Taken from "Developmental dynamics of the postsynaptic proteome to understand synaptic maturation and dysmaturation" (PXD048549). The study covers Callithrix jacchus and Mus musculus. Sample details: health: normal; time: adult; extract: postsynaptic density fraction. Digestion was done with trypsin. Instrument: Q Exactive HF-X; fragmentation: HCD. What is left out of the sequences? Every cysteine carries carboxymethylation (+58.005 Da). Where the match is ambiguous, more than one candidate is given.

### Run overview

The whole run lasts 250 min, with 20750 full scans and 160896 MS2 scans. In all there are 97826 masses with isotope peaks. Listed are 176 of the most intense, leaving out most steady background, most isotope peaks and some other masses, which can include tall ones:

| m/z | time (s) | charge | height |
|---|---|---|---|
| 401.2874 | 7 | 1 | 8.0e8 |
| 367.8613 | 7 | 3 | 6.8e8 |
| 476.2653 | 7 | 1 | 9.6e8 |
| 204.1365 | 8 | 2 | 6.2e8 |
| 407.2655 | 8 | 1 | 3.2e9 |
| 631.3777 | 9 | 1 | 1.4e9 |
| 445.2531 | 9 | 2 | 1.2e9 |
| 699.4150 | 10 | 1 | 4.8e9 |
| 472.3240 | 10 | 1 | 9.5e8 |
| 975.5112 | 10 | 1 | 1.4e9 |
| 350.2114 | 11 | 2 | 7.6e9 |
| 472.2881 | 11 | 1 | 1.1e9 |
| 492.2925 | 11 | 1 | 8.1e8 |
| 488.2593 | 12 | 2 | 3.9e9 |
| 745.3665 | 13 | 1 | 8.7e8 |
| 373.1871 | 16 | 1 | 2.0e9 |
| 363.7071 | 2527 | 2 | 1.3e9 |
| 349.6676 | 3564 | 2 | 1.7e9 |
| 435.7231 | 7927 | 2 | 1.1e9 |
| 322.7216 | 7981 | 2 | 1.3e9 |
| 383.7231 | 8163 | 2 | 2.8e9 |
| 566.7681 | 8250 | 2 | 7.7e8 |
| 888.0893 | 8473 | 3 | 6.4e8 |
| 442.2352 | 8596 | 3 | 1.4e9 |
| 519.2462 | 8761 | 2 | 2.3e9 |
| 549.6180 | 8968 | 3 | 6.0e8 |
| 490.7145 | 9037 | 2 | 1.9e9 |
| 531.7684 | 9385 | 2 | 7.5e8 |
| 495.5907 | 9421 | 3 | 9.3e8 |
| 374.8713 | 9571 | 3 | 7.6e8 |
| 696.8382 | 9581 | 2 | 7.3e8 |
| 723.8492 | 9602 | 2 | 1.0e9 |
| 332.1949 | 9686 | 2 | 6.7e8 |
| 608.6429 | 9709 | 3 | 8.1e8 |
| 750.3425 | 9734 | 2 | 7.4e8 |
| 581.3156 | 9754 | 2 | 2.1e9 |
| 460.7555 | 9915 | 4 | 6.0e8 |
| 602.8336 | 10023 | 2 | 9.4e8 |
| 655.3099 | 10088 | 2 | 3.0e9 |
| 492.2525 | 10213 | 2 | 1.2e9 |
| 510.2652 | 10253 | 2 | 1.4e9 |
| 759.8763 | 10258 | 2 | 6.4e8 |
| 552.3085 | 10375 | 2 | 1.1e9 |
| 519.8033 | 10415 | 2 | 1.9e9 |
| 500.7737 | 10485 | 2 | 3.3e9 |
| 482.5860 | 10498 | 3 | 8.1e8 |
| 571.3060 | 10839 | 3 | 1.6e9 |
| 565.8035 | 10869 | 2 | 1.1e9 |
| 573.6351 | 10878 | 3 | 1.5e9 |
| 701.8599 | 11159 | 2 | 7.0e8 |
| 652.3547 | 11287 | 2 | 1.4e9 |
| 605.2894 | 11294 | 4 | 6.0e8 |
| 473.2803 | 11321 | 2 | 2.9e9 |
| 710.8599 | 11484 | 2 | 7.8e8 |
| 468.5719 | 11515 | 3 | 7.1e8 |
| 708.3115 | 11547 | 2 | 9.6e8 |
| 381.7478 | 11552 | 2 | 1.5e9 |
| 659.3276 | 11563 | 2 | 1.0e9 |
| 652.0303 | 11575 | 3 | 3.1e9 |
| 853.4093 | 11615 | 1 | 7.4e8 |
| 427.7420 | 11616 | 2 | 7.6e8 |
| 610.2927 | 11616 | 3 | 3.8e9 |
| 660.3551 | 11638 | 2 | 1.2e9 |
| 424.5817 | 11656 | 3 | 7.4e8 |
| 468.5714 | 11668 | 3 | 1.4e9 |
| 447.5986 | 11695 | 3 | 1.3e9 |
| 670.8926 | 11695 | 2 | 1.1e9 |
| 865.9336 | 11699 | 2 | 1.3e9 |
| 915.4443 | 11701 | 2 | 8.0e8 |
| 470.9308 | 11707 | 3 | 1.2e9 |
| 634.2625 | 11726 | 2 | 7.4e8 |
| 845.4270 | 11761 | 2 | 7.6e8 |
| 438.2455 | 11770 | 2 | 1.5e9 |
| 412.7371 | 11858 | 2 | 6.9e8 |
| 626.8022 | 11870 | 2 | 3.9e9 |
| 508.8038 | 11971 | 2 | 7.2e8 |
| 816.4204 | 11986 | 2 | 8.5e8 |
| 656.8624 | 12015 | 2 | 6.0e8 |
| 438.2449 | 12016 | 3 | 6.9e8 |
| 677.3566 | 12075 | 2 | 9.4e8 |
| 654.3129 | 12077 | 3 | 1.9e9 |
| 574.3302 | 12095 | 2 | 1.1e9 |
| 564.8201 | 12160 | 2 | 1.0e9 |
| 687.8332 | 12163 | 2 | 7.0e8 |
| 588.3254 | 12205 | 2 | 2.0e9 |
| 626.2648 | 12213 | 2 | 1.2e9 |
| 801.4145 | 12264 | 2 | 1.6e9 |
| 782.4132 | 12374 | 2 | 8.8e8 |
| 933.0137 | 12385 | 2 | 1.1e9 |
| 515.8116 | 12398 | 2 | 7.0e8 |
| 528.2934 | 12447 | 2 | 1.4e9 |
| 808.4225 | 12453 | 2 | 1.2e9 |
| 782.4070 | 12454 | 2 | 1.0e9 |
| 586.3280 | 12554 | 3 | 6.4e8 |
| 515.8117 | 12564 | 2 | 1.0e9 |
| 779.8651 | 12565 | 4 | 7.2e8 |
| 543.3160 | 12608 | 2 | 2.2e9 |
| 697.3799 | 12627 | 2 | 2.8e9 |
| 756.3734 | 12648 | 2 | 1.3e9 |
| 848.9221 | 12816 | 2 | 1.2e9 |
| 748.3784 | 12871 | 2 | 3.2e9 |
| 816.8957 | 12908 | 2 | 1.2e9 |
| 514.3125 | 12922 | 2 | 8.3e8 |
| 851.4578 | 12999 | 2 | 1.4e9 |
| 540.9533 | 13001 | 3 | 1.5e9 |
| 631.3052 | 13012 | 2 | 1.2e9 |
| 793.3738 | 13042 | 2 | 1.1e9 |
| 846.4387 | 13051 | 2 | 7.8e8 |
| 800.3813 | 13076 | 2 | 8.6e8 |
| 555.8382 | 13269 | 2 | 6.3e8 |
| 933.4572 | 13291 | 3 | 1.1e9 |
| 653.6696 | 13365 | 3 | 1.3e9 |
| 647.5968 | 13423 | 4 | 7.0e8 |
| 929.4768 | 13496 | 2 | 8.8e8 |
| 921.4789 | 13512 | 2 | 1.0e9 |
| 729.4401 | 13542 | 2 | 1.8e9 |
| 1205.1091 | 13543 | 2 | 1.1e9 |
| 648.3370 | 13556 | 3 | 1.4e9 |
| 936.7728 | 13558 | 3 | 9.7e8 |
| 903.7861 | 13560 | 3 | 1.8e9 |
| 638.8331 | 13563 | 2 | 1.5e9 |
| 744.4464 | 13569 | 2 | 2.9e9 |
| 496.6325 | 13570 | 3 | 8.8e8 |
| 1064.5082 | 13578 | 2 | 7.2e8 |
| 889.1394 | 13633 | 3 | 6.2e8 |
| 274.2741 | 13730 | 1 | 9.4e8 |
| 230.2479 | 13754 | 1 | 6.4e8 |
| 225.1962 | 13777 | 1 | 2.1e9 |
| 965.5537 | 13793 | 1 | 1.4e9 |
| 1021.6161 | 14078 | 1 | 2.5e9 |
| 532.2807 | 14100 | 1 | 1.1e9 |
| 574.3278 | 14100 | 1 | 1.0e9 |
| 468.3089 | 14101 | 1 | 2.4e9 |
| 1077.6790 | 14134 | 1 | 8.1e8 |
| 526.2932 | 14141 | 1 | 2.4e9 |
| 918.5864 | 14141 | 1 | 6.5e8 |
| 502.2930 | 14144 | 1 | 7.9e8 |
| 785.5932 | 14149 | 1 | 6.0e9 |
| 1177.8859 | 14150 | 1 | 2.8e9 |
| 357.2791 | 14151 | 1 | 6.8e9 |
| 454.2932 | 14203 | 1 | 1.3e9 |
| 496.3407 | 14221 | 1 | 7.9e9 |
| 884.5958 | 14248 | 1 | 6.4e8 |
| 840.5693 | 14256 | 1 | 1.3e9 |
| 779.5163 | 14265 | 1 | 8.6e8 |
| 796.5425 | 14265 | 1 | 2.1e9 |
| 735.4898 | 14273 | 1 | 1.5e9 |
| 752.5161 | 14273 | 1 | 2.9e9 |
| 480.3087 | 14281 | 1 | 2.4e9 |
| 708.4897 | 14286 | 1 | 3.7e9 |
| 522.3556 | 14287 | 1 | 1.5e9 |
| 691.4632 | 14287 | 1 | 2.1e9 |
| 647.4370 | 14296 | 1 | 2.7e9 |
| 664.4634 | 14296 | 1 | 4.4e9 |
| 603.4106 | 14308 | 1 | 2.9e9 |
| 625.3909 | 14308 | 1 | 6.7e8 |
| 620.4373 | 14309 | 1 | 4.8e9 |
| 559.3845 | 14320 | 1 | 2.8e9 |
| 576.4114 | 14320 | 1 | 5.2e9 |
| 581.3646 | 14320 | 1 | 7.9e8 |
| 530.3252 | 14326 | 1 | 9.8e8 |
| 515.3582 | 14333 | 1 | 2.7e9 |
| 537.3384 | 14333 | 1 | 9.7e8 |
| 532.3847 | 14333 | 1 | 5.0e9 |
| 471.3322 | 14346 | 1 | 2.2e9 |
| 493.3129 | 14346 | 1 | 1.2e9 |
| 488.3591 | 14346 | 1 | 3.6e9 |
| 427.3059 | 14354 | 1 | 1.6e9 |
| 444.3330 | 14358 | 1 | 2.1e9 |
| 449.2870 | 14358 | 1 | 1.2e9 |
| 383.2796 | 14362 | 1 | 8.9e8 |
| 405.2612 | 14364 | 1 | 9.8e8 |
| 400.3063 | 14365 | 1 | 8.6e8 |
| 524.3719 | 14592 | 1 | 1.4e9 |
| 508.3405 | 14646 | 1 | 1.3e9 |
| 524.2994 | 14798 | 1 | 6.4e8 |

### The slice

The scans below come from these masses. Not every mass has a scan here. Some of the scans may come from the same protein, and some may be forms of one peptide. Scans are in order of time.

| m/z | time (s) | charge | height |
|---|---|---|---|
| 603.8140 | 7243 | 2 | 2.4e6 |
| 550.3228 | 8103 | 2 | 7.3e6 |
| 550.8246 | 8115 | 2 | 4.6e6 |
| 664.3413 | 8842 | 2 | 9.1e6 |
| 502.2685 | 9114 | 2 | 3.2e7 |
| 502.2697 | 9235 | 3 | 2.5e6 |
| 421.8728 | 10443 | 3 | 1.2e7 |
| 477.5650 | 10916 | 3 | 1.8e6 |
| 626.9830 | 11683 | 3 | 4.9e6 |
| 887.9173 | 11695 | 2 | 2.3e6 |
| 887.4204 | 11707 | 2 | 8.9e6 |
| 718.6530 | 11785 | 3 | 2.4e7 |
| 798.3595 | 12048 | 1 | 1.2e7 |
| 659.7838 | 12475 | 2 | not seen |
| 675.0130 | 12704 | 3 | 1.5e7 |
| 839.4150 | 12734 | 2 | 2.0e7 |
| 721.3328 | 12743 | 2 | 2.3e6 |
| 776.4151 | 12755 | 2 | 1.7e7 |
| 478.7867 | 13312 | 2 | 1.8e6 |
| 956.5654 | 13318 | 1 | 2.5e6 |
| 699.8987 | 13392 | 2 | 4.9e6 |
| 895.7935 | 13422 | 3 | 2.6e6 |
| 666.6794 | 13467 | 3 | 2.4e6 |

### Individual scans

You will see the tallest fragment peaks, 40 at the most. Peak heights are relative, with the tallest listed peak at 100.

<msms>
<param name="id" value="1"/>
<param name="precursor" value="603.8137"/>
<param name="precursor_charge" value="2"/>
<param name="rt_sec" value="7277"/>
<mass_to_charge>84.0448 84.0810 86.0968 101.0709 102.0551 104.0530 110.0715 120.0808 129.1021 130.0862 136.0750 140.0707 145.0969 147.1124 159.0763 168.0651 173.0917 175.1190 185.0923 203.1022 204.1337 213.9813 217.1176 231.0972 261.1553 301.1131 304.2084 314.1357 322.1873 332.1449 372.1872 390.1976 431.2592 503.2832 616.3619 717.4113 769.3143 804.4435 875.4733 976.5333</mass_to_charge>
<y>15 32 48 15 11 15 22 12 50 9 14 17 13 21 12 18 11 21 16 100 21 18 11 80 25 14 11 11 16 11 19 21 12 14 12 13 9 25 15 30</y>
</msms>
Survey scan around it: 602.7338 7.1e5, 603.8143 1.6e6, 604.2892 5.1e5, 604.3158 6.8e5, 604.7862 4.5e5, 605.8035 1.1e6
Sequence: TETASTLIENK
Match probability: 0.99
Not ruled out: nothing close
From: Signal regulatory protein alpha (SIRPA, U3CCX0)
What each peak is:
147.1124 → y1
261.1553 → y2
390.1976 → y3
503.2832 → y4
616.3619 → y5
717.4113 → y6
804.4435 → y7
875.4733 → y8
976.5333 → y9
231.0972 → b2
332.1449 → b3
129.1021 → y1-H2O
130.0862 → y1-NH3
372.1872 → y3-H2O
314.1357 → b3-H2O
203.1022 → a2
145.0969 → int TA-CO
159.0763 → int AS
173.0917 → int TA
84.0448 → imm E-H2O
84.0810 → imm K-NH3
86.0968 → imm L/I
102.0551 → imm E

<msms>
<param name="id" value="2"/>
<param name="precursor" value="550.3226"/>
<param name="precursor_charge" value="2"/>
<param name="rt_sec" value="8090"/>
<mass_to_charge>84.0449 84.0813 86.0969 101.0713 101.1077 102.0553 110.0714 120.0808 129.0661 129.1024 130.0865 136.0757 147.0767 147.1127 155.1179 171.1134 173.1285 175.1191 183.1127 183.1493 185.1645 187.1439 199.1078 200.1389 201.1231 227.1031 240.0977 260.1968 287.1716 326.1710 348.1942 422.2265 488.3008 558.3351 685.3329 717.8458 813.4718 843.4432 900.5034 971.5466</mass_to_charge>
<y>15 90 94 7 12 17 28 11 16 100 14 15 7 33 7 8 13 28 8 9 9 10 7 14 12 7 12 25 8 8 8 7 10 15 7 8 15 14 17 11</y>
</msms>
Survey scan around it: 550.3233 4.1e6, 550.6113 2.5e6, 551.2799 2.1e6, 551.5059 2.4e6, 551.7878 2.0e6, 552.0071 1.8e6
Sequence: KASPIDVELK
Match probability: 0.99
Not ruled out: nothing close
From: Signal regulatory protein alpha (SIRPA, U3CCX0)
What each peak is:
147.1127 → y1
260.1968 → y2
813.4718 → y7
900.5034 → y8
971.5466 → y9
200.1389 → b2
287.1716 → b3
129.1024 → y1-H2O
130.0865 → y1-NH3
183.1127 → b2-NH3
101.1077 → a1
326.1710 → int PID
84.0449 → imm E-H2O
84.0813 → imm K-NH3
86.0969 → imm L/I
102.0553 → imm E

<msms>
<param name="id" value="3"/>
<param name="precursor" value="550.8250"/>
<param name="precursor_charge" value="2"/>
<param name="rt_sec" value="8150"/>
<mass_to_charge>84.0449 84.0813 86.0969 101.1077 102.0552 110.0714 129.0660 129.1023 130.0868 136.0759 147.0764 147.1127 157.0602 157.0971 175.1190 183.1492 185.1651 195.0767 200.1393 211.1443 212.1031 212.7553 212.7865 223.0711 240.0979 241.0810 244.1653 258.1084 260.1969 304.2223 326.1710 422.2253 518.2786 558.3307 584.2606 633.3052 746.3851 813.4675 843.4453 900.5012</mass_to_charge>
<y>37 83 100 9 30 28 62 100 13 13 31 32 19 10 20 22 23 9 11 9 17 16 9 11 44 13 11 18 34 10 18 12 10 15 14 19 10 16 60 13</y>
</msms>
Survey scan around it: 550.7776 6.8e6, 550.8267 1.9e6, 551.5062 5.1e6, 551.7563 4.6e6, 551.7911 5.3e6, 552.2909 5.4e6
Sequence: KASPIDVELK as its M+1 isotope
Match probability: 0.70
Not ruled out: nothing close
From: Signal regulatory protein alpha (SIRPA, U3CCX0), if the peptide is right
What each peak is:
147.1127 → y1
260.1969 → y2
813.4675 → y7
900.5012 → y8
200.1393 → b2
129.1023 → y1-H2O
130.0868 → y1-NH3
101.1077 → a1
326.1710 → int PID
84.0449 → imm E-H2O
84.0813 → imm K-NH3
86.0969 → imm L/I
102.0552 → imm E

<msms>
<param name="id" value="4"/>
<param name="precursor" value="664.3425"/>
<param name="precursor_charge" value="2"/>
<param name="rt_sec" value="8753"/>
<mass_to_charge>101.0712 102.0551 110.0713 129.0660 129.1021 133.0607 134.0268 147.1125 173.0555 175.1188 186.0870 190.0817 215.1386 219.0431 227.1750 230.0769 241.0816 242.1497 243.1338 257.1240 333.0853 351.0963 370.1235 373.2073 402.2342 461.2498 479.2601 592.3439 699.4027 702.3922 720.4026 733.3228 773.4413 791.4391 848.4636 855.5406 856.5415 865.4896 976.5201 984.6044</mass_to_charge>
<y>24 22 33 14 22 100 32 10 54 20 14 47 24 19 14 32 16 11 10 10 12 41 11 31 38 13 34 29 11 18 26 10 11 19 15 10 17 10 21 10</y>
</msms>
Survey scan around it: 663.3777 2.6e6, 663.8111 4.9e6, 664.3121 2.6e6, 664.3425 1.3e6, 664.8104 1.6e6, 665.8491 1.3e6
Sequence: EEELQVVQPEK
Match probability: 0.60
Not ruled out: nothing close
From: Signal regulatory protein alpha (SIRPA, U3CCX0), if the peptide is right
What each peak is:
147.1125 → y1
373.2073 → y3
699.4027 → y6
129.1021 → y1-H2O
241.0816 → b2-H2O
370.1235 → b3-H2O
102.0551 → a1
101.0712 → imm Q

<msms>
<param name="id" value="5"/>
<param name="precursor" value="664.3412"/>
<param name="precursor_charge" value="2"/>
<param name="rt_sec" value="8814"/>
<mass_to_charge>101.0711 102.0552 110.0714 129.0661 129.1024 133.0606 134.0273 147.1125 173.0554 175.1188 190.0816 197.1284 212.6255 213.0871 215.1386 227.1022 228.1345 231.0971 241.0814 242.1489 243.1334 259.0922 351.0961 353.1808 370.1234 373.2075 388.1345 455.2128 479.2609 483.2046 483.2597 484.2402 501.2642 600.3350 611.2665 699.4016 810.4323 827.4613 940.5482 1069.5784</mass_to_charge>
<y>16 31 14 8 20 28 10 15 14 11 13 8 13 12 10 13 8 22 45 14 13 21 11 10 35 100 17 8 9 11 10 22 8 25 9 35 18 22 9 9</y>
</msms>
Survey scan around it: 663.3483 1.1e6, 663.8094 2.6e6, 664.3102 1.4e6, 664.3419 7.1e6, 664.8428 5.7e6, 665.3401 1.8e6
Sequence: EEELQVVQPEK
Match probability: 0.99
Not ruled out: nothing close
From: Signal regulatory protein alpha (SIRPA, U3CCX0)
What each peak is:
147.1125 → y1
373.2075 → y3
501.2642 → y4
600.3350 → y5
699.4016 → y6
827.4613 → y7
940.5482 → y8
1069.5784 → y9
259.0922 → b2
388.1345 → b3
129.1024 → y1-H2O
483.2597 → y4-H2O
484.2402 → y4-NH3
810.4323 → y7-NH3
241.0814 → b2-H2O
370.1234 → b3-H2O
483.2046 → b4-H2O
611.2665 → b5-H2O
102.0552 → a1
231.0971 → a2
215.1386 → int EL-CO
227.1022 → int PE
228.1345 → int QV
242.1489 → int LQ
243.1334 → int EL
101.0711 → imm Q

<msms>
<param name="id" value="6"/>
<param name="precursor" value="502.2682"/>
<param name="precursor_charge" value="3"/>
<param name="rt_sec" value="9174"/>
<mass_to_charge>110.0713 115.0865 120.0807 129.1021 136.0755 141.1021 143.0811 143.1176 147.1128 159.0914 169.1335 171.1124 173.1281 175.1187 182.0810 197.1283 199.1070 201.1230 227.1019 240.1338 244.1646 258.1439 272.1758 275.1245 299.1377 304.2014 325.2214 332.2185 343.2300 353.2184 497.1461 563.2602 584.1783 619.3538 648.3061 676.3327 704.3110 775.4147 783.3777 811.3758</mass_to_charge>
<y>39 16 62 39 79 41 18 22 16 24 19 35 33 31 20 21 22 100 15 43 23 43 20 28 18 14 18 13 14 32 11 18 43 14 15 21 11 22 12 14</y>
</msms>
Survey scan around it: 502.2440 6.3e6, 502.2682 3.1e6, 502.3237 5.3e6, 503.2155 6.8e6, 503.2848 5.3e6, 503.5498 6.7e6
Sequence: VPPTLEVTHQPMR
Match probability: 0.60
Not ruled out: nothing close
From: Signal regulatory protein alpha (SIRPA, U3CCX0), if the peptide is right
What each peak is:
175.1187 → y1
197.1283 → b2
619.3538 → b6-H2O
169.1335 → a2
110.0713 → imm H

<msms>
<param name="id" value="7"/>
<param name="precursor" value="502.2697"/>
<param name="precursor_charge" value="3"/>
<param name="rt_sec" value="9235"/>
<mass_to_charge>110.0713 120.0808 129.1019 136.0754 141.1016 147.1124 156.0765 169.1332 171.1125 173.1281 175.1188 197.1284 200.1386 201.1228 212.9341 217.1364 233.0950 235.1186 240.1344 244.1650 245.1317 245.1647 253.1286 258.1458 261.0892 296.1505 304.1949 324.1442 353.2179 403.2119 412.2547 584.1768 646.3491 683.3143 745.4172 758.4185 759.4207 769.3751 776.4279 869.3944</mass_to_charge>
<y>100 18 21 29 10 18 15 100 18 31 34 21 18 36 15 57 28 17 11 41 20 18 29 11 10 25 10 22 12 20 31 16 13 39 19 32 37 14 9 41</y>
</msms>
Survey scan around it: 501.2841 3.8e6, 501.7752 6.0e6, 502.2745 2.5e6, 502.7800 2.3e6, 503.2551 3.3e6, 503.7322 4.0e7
Sequence: VPPTLEVTHQPMR
Match probability: 0.90
Not ruled out: nothing close
From: Signal regulatory protein alpha (SIRPA, U3CCX0)
What each peak is:
175.1188 → y1
403.2119 → y3
769.3751 → y6
197.1284 → b2
169.1332 → a2
110.0713 → imm H

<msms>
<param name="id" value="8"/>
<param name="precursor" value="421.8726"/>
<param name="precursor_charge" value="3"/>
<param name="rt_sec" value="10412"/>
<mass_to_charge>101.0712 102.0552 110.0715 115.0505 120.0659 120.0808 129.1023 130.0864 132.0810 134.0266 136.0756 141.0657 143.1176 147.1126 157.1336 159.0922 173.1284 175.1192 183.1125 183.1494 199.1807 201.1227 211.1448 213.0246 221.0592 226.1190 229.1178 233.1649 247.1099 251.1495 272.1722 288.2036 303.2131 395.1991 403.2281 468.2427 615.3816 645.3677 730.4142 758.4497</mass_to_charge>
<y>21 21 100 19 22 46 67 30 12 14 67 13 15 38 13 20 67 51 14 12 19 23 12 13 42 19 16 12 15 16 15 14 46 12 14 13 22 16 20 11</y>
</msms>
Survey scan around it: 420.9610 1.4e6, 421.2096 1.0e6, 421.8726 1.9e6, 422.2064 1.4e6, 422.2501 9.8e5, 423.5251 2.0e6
Sequence: SCLLHQFTEK
Match probability: 0.60
Not ruled out: nothing close
From: Ras-related protein Rab-14 (Rab14, Q91V41, Mus musculus), if the peptide is right
What each peak is:
147.1126 → y1
395.1991 → y6^2
129.1023 → y1-H2O
130.0864 → y1-NH3
221.0592 → a2
101.0712 → imm Q
102.0552 → imm E
110.0715 → imm H
120.0808 → imm F

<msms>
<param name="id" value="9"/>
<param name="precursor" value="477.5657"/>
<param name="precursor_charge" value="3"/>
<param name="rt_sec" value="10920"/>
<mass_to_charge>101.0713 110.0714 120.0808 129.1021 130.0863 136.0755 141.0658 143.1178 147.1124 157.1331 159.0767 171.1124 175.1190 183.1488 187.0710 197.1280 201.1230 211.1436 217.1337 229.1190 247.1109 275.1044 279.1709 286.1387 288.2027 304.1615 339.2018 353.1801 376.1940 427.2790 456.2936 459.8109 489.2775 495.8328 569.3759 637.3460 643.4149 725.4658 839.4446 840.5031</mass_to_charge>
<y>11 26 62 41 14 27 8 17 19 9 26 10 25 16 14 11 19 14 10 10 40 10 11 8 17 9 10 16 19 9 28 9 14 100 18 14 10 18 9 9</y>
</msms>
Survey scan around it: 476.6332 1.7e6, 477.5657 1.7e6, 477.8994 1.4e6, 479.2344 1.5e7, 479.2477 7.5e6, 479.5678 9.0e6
Sequence: CLVSMTTPHDIR
Match probability: 0.90
Not ruled out: nothing close
From: WD repeat and FYVE domain-containing protein 3 (Wdfy3, Q6VNB8, Mus musculus)
What each peak is:
175.1190 → y1
288.2027 → y2
637.3460 → y5
839.4446 → y7
275.1044 → b2
247.1109 → a2
110.0714 → imm H

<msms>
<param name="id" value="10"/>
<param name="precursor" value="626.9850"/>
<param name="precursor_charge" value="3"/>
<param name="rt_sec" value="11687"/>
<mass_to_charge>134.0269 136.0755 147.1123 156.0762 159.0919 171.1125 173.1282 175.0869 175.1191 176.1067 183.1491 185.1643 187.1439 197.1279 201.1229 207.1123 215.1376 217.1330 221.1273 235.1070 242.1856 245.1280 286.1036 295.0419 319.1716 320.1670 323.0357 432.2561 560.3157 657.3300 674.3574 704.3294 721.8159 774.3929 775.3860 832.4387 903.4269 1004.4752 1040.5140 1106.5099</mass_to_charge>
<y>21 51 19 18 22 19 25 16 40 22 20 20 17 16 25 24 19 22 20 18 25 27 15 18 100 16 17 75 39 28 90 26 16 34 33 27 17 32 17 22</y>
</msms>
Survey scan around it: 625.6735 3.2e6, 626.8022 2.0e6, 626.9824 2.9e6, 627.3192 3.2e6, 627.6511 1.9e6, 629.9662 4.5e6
Sequence: LKPFLGSSDCVNQISGR
Match probability: 0.90
Not ruled out: nothing close
From: Oxysterol-binding protein (OSBPL8, F7ADF6)
What each peak is:
175.1191 → y1
319.1716 → y3
432.2561 → y4
560.3157 → y5
674.3574 → y6
242.1856 → b2
1106.5099 → b10
657.3300 → y6-NH3

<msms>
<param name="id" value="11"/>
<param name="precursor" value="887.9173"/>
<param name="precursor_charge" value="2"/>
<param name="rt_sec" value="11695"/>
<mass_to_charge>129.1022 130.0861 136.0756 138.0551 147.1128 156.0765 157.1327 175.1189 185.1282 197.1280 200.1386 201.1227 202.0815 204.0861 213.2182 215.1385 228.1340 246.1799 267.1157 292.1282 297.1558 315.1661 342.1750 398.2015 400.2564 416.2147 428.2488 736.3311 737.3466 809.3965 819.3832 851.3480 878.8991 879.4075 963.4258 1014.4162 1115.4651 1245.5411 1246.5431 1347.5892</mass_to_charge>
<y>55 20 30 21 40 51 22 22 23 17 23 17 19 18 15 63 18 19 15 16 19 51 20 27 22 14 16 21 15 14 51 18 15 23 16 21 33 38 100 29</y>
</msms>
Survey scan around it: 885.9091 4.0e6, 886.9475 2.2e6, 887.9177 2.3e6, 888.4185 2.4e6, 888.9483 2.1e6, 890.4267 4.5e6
Sequence: ISNITPADAGTYYCVK as its M+1 isotope
Match probability: 0.85
Not ruled out: nothing close
From: Signal regulatory protein alpha (SIRPA, U3CCX0)
What each peak is:
147.1128 → y1
246.1799 → y2
1245.5411 → y11
201.1227 → b2
315.1661 → b3
428.2488 → b4
129.1022 → y1-H2O
130.0861 → y1-NH3
297.1558 → b3-H2O
400.2564 → a4
878.8991 → parent-NH3^2
416.2147 → int SNIT
136.0756 → imm Y
879.4075 → parent-NH3^2 isotope
1246.5431 → y11 isotope

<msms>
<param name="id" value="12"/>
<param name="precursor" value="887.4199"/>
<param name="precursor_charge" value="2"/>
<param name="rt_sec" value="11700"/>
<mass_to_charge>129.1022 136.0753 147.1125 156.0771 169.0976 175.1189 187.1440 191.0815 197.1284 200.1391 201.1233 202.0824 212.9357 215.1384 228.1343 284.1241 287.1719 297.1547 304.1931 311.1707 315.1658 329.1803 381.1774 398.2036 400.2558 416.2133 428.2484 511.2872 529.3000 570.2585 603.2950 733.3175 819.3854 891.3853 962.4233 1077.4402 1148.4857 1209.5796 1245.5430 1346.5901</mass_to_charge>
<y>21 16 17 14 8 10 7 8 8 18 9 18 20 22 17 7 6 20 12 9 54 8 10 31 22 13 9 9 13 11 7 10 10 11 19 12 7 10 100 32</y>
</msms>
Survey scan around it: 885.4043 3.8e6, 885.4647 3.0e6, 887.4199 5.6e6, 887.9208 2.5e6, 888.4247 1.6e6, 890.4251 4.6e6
Sequence: ISNITPADAGTYYCVK
Match probability: 0.99
Not ruled out: nothing close
From: Signal regulatory protein alpha (SIRPA, U3CCX0)
What each peak is:
147.1125 → y1
570.2585 → y4
733.3175 → y5
891.3853 → y7
962.4233 → y8
1077.4402 → y9
1148.4857 → y10
1245.5430 → y11
1346.5901 → y12
201.1233 → b2
315.1658 → b3
428.2484 → b4
529.3000 → b5
129.1022 → y1-H2O
297.1547 → b3-H2O
511.2872 → b5-H2O
287.1719 → a3
400.2558 → a4
169.0976 → int PA
187.1440 → int IT-CO
197.1284 → int IT-H2O
200.1391 → int NI-CO
202.0824 → int SN
215.1384 → int IT
228.1343 → int NI
284.1241 → int PAD
311.1707 → int NIT-H2O
329.1803 → int NIT
416.2133 → int SNIT
136.0753 → imm Y

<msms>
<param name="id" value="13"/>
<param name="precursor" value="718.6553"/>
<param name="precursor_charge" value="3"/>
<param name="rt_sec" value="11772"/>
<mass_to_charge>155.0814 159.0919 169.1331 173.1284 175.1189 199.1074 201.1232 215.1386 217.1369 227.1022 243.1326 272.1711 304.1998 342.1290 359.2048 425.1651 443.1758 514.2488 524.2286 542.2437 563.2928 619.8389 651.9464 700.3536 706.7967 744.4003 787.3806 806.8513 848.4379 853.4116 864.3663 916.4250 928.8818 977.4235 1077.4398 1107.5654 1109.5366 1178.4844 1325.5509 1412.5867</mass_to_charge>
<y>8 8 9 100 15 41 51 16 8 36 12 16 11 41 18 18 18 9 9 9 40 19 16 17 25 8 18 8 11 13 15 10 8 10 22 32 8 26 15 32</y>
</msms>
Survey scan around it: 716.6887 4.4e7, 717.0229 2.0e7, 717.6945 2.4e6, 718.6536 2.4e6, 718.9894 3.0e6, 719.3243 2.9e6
Sequence: VTPEDTVSFTCESHGFSPR
Match probability: 0.99
Not ruled out: nothing close
From: Signal regulatory protein alpha (SIRPA, U3CCX0)
What each peak is:
175.1189 → y1
272.1711 → y2
359.2048 → y3
563.2928 → y5
700.3536 → y6
787.3806 → y7
916.4250 → y8
1077.4398 → y9
1178.4844 → y10
1325.5509 → y11
1412.5867 → y12
706.7967 → y12^2
806.8513 → y14^2
864.3663 → y15^2
928.8818 → y16^2
977.4235 → y17^2
651.9464 → y17^3
201.1232 → b2
542.2437 → b5
524.2286 → b5-H2O
173.1284 → a2
514.2488 → a5
199.1074 → int TP
227.1022 → int PE
342.1290 → int PED
443.1758 → int TPED

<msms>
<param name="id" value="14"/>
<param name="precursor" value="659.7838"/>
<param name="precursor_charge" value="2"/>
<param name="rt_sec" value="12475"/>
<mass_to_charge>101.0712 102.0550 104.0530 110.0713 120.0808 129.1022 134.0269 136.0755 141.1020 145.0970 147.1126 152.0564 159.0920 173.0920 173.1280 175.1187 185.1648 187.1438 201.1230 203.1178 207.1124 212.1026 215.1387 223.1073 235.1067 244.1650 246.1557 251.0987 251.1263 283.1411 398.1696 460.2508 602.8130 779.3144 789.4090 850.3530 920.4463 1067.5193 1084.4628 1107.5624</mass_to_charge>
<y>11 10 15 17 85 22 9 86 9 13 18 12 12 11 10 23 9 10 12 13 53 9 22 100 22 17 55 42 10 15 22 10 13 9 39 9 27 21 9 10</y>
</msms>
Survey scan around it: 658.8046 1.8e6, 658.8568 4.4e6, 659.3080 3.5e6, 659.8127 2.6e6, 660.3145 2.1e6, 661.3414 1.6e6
Sequence: AYSFAMGCWPK
Match probability: 0.99
Not ruled out: nothing close
From: ERI1 exoribonuclease 3 (Eri3, Q8C460, Mus musculus)
What each peak is:
147.1126 → y1
244.1650 → y2
779.3144 → y6
850.3530 → y7
1084.4628 → y9
235.1067 → b2
129.1022 → y1-H2O
207.1124 → a2
104.0530 → imm M
120.0808 → imm F
136.0755 → imm Y
159.0920 → imm W
Another precursor seems to contribute: SYFMESLVDAR, 2+, precursor 659.31. Ions: y1 175.1187, y2 246.1557, b3 398.1696, y4 460.2508, y7 789.4090, y8 920.4463, y9 1067.5193

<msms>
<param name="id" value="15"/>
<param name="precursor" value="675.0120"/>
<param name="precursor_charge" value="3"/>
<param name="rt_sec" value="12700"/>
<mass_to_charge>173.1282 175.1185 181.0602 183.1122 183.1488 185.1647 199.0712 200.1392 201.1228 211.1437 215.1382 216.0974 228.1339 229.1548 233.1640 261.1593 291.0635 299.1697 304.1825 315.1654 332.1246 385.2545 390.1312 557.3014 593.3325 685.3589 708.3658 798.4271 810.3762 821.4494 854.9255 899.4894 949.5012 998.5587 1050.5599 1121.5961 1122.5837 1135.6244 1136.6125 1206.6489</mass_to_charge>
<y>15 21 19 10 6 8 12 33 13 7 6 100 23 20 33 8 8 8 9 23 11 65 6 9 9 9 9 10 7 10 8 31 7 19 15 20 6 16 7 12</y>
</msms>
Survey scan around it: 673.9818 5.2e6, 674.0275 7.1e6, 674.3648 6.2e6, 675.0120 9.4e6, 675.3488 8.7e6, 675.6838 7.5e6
Sequence: SQVICEVAHVTLQGDPLR
Match probability: 0.99
Not ruled out: nothing close
From: Signal regulatory protein alpha (SIRPA, U3CCX0)
What each peak is:
175.1185 → y1
385.2545 → y3
557.3014 → y5
685.3589 → y6
899.4894 → y8
998.5587 → y9
1135.6244 → y10
1206.6489 → y11
854.9255 → y15^2
216.0974 → b2
315.1654 → b3
199.0712 → b2-NH3
173.1282 → int VT-CO
183.1122 → int VT-H2O
183.1488 → int PL-CO
200.1392 → int QV-CO
201.1228 → int VT
211.1437 → int PL
215.1382 → int TL
228.1339 → int QV
291.0635 → int CE
299.1697 → int LQG
390.1312 → int CEV

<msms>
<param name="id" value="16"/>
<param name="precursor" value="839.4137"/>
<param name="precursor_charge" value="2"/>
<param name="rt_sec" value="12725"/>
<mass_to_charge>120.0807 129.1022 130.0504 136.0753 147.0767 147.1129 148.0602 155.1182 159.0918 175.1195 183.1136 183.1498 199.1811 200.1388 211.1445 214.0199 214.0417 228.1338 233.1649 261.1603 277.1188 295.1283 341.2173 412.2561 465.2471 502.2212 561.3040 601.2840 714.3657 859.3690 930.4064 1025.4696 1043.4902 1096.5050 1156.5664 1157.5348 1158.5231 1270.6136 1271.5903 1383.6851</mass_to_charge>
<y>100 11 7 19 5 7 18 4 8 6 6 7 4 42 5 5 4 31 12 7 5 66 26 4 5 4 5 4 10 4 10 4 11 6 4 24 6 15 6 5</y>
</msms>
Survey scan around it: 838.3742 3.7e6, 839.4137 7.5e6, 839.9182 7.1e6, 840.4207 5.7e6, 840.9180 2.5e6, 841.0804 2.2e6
Sequence: NLLAEEKDEDLLFE
Match probability: 0.99
Not ruled out: nothing close
From: V-type proton ATPase subunit D (ATP6V1D, U3D2W2)
What each peak is:
148.0602 → y1
295.1283 → y2
228.1338 → b2
341.2173 → b3
412.2561 → b4
1157.5348 → b10
1270.6136 → b11
1383.6851 → b12
130.0504 → y1-H2O
277.1188 → y2-H2O
1025.4696 → b9-NH3
200.1388 → a2
233.1649 → int LF-CO
261.1603 → int LF
120.0807 → imm F

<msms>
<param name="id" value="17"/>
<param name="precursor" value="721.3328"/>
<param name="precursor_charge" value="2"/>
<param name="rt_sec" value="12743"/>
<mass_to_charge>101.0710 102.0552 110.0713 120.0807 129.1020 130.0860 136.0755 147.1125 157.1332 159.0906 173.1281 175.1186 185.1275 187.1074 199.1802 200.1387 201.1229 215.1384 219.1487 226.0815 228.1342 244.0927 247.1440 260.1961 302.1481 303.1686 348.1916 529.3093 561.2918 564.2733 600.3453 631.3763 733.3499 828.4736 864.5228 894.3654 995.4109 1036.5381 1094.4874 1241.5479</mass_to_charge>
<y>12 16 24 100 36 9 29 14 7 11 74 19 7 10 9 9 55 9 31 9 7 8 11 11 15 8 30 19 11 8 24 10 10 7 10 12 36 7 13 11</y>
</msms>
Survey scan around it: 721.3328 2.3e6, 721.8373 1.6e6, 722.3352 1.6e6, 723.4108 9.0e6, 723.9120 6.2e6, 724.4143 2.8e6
Sequence: SIFVTCGDWDLK
Match probability: 0.90
Not ruled out: nothing close
From: ERI1 exoribonuclease 3 (Eri3, Q8C460, Mus musculus)
What each peak is:
147.1125 → y1
260.1961 → y2
733.3499 → y6
894.3654 → y7
995.4109 → y8
1094.4874 → y9
1241.5479 → y10
201.1229 → b2
348.1916 → b3
129.1020 → y1-H2O
130.0860 → y1-NH3
173.1281 → a2
219.1487 → int FV-CO
247.1440 → int FV
120.0807 → imm F
159.0906 → imm W

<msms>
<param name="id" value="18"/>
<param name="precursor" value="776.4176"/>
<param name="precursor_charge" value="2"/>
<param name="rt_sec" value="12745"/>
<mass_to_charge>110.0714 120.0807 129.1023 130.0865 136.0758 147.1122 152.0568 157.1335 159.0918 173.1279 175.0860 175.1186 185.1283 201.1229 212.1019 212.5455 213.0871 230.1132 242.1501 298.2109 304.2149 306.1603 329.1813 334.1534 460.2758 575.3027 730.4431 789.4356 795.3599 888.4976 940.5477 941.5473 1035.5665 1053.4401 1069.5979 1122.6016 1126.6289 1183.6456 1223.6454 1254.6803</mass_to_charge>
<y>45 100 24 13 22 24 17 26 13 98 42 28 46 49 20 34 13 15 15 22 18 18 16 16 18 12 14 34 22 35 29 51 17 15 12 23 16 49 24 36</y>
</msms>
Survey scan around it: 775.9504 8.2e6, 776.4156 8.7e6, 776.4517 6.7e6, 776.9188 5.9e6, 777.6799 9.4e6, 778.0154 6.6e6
Sequence: SLQTSFVTLDEAIK
Match probability: 0.99
Not ruled out: nothing close
From: V-type proton ATPase subunit D (ATP6V1D, U3D2W2)
What each peak is:
147.1122 → y1
460.2758 → y4
575.3027 → y5
789.4356 → y7
888.4976 → y8
1035.5665 → y9
1122.6016 → y10
1223.6454 → y11
201.1229 → b2
329.1813 → b3
129.1023 → y1-H2O
130.0865 → y1-NH3
173.1279 → a2
157.1335 → int AI-CO
185.1283 → int AI
212.1019 → int QT-H2O
230.1132 → int QT
242.1501 → int LQ
120.0807 → imm F

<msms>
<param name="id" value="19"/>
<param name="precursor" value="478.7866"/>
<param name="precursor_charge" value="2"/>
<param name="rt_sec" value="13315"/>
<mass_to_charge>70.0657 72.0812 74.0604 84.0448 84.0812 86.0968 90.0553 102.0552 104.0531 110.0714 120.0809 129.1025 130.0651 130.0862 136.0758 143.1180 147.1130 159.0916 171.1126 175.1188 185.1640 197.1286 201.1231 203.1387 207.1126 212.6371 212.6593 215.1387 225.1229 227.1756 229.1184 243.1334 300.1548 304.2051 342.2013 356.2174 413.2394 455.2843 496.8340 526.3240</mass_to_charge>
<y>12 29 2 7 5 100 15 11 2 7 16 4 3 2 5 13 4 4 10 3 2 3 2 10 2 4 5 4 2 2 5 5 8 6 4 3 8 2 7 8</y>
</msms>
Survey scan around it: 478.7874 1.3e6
Sequence: AVELLVELA
Match probability: 0.99
Not ruled out: nothing close
From: V-type proton ATPase subunit D (ATP6V1D, U3D2W2)
What each peak is:
90.0553 → y1
203.1387 → y2
171.1126 → b2
300.1548 → b3
413.2394 → b4
526.3240 → b5
143.1180 → a2
201.1231 → int VE-CO
215.1387 → int EL-CO
225.1229 → int EL-H2O
227.1756 → int LL
229.1184 → int VE
243.1334 → int EL
342.2013 → int VEL
356.2174 → int ELL
455.2843 → int VELL
72.0812 → imm V
84.0448 → imm E-H2O
86.0968 → imm L/I
102.0552 → imm E

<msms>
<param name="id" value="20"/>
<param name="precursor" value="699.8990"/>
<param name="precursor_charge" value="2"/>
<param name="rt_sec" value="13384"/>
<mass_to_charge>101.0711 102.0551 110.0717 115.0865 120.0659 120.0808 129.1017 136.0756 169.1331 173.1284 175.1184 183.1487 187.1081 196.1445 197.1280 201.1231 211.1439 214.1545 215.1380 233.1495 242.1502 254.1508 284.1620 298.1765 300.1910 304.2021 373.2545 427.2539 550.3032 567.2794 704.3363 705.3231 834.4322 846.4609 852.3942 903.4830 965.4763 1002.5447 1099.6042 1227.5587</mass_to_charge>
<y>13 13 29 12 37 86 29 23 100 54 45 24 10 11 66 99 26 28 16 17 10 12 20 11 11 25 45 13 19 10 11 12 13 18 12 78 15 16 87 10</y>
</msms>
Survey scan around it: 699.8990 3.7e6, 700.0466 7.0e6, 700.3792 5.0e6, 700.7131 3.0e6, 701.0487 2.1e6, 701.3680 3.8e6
Sequence: SLVPVGPIQWFR
Match probability: 0.99
Not ruled out: nothing close
From: Signal regulatory protein alpha (SIRPA, U3CCX0)
What each peak is:
175.1184 → y1
846.4609 → y6
903.4830 → y7
1002.5447 → y8
1099.6042 → y9
550.3032 → y9^2
201.1231 → b2
300.1910 → b3
173.1284 → a2
169.1331 → int VP-CO
183.1487 → int PI-CO
197.1280 → int VP
211.1439 → int PI
214.1545 → int IQ-CO
242.1502 → int IQ
254.1508 → int PVG
101.0711 → imm Q
120.0808 → imm F

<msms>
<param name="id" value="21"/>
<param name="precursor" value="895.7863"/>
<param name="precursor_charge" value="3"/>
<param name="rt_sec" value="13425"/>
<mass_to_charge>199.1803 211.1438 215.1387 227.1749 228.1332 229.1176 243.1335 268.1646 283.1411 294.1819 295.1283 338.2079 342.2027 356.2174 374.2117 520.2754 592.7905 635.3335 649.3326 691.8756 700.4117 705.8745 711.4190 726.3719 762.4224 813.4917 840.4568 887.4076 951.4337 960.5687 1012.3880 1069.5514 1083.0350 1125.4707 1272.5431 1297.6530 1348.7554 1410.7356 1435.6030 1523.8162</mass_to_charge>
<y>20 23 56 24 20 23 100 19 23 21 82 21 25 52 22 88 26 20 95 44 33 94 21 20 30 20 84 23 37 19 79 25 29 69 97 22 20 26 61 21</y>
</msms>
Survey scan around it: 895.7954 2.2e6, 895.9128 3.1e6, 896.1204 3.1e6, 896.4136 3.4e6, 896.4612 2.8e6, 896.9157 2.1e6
Sequence: RAAGELLEPANLLAEEKDEDLLFE
Match probability: 0.60
Not ruled out: nothing close
From: V-type proton ATPase subunit D (ATP6V1D, U3D2W2), if the peptide is right
What each peak is:
295.1283 → y2
711.4190 → b7
840.4568 → b8
1348.7554 → b13
1083.0350 → b20^2

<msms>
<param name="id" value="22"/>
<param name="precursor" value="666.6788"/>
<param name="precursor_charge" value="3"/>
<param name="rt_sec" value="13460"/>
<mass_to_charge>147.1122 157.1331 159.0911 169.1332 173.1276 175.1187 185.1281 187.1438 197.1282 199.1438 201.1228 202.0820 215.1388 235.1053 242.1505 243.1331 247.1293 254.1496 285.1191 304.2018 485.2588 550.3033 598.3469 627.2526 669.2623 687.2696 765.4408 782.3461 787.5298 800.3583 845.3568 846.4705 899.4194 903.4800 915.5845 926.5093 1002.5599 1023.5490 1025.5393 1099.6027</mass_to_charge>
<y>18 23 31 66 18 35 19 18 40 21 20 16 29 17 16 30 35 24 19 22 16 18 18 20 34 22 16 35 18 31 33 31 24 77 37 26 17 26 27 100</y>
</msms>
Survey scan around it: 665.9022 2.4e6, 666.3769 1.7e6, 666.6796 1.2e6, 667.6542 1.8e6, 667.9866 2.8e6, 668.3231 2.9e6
Against scan 20, this peptide measures about 599.23 Da heavier. Shared peaks include scan 20's y1, y7, y8, y9 and y9^2. Shifted by that mass: that scan's b2 to 800.3583 (b7 here), b3 to 899.4194 (b8 here).
Sequence: HCTVTSLVPVGPIQWFR
Match probability: 0.90
Not ruled out: nothing close
From: Signal regulatory protein alpha (SIRPA, U3CCX0)
What each peak is:
175.1187 → y1
903.4800 → y7
1002.5599 → y8
1099.6027 → y9
550.3033 → y9^2
687.2696 → b6
800.3583 → b7
899.4194 → b8
669.2623 → b6-H2O
782.3461 → b7-H2O
254.1496 → int PVG
159.0911 → imm W

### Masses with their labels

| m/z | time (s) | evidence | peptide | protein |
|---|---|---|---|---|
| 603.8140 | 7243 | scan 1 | TETASTLIENK | SIRPA |
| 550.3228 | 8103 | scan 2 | KASPIDVELK | SIRPA |
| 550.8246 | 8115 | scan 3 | KASPIDVELK as its M+1 isotope (uncertain) | SIRPA, if the peptide is right |
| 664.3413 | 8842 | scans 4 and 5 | EEELQVVQPEK | SIRPA |
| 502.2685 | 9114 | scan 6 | VPPTLEVTHQPMR (uncertain) | SIRPA, if the peptide is right |
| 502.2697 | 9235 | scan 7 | VPPTLEVTHQPMR | SIRPA |
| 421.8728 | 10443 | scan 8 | SCLLHQFTEK (uncertain) | Rab14, if the peptide is right |
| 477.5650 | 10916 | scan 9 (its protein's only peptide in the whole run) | CLVSMTTPHDIR | Wdfy3 (rests on one peptide) |
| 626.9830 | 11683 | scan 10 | LKPFLGSSDCVNQISGR | OSBPL8 |
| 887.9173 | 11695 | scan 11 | ISNITPADAGTYYCVK as its M+1 isotope | SIRPA |
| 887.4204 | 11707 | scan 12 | ISNITPADAGTYYCVK | SIRPA |
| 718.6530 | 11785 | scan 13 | VTPEDTVSFTCESHGFSPR | SIRPA |
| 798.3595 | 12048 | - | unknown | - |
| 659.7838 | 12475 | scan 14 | AYSFAMGCWPK | Eri3 |
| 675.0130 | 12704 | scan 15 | SQVICEVAHVTLQGDPLR | SIRPA |
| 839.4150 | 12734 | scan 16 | NLLAEEKDEDLLFE | ATP6V1D |
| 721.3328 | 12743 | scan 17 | SIFVTCGDWDLK | Eri3 |
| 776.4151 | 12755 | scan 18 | SLQTSFVTLDEAIK | ATP6V1D |
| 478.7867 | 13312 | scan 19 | AVELLVELA | ATP6V1D |
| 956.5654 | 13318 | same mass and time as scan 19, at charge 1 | AVELLVELA | ATP6V1D |
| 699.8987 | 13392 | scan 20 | SLVPVGPIQWFR | SIRPA |
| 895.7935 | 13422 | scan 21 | RAAGELLEPANLLAEEKDEDLLFE (uncertain) | ATP6V1D, if the peptide is right |
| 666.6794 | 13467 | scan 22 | HCTVTSLVPVGPIQWFR | SIRPA |

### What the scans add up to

- Scans 1, 2, 5, 7, 11, 12, 13, 15, 20 and 22: 9 peptides of Signal regulatory protein alpha (SIRPA, U3CCX0). These scans cover residues 31-41, 54-70, 108-123, 126-135, 160-178, 224-241, 252-264 and 296-306 of its 510 residues. Scans 3, 4 and 6 may belong here too.
- Scans 14 and 17: 2 peptides of ERI1 exoribonuclease 3 (Eri3, Q8C460, Mus musculus). These scans cover residues 240-251 and 278-288 of its 337 residues.
- Scans 16, 18 and 19: 3 peptides of V-type proton ATPase subunit D (ATP6V1D, U3D2W2). These scans cover residues 141-163 and 234-247 of its 247 residues. Scan 21 may belong here too.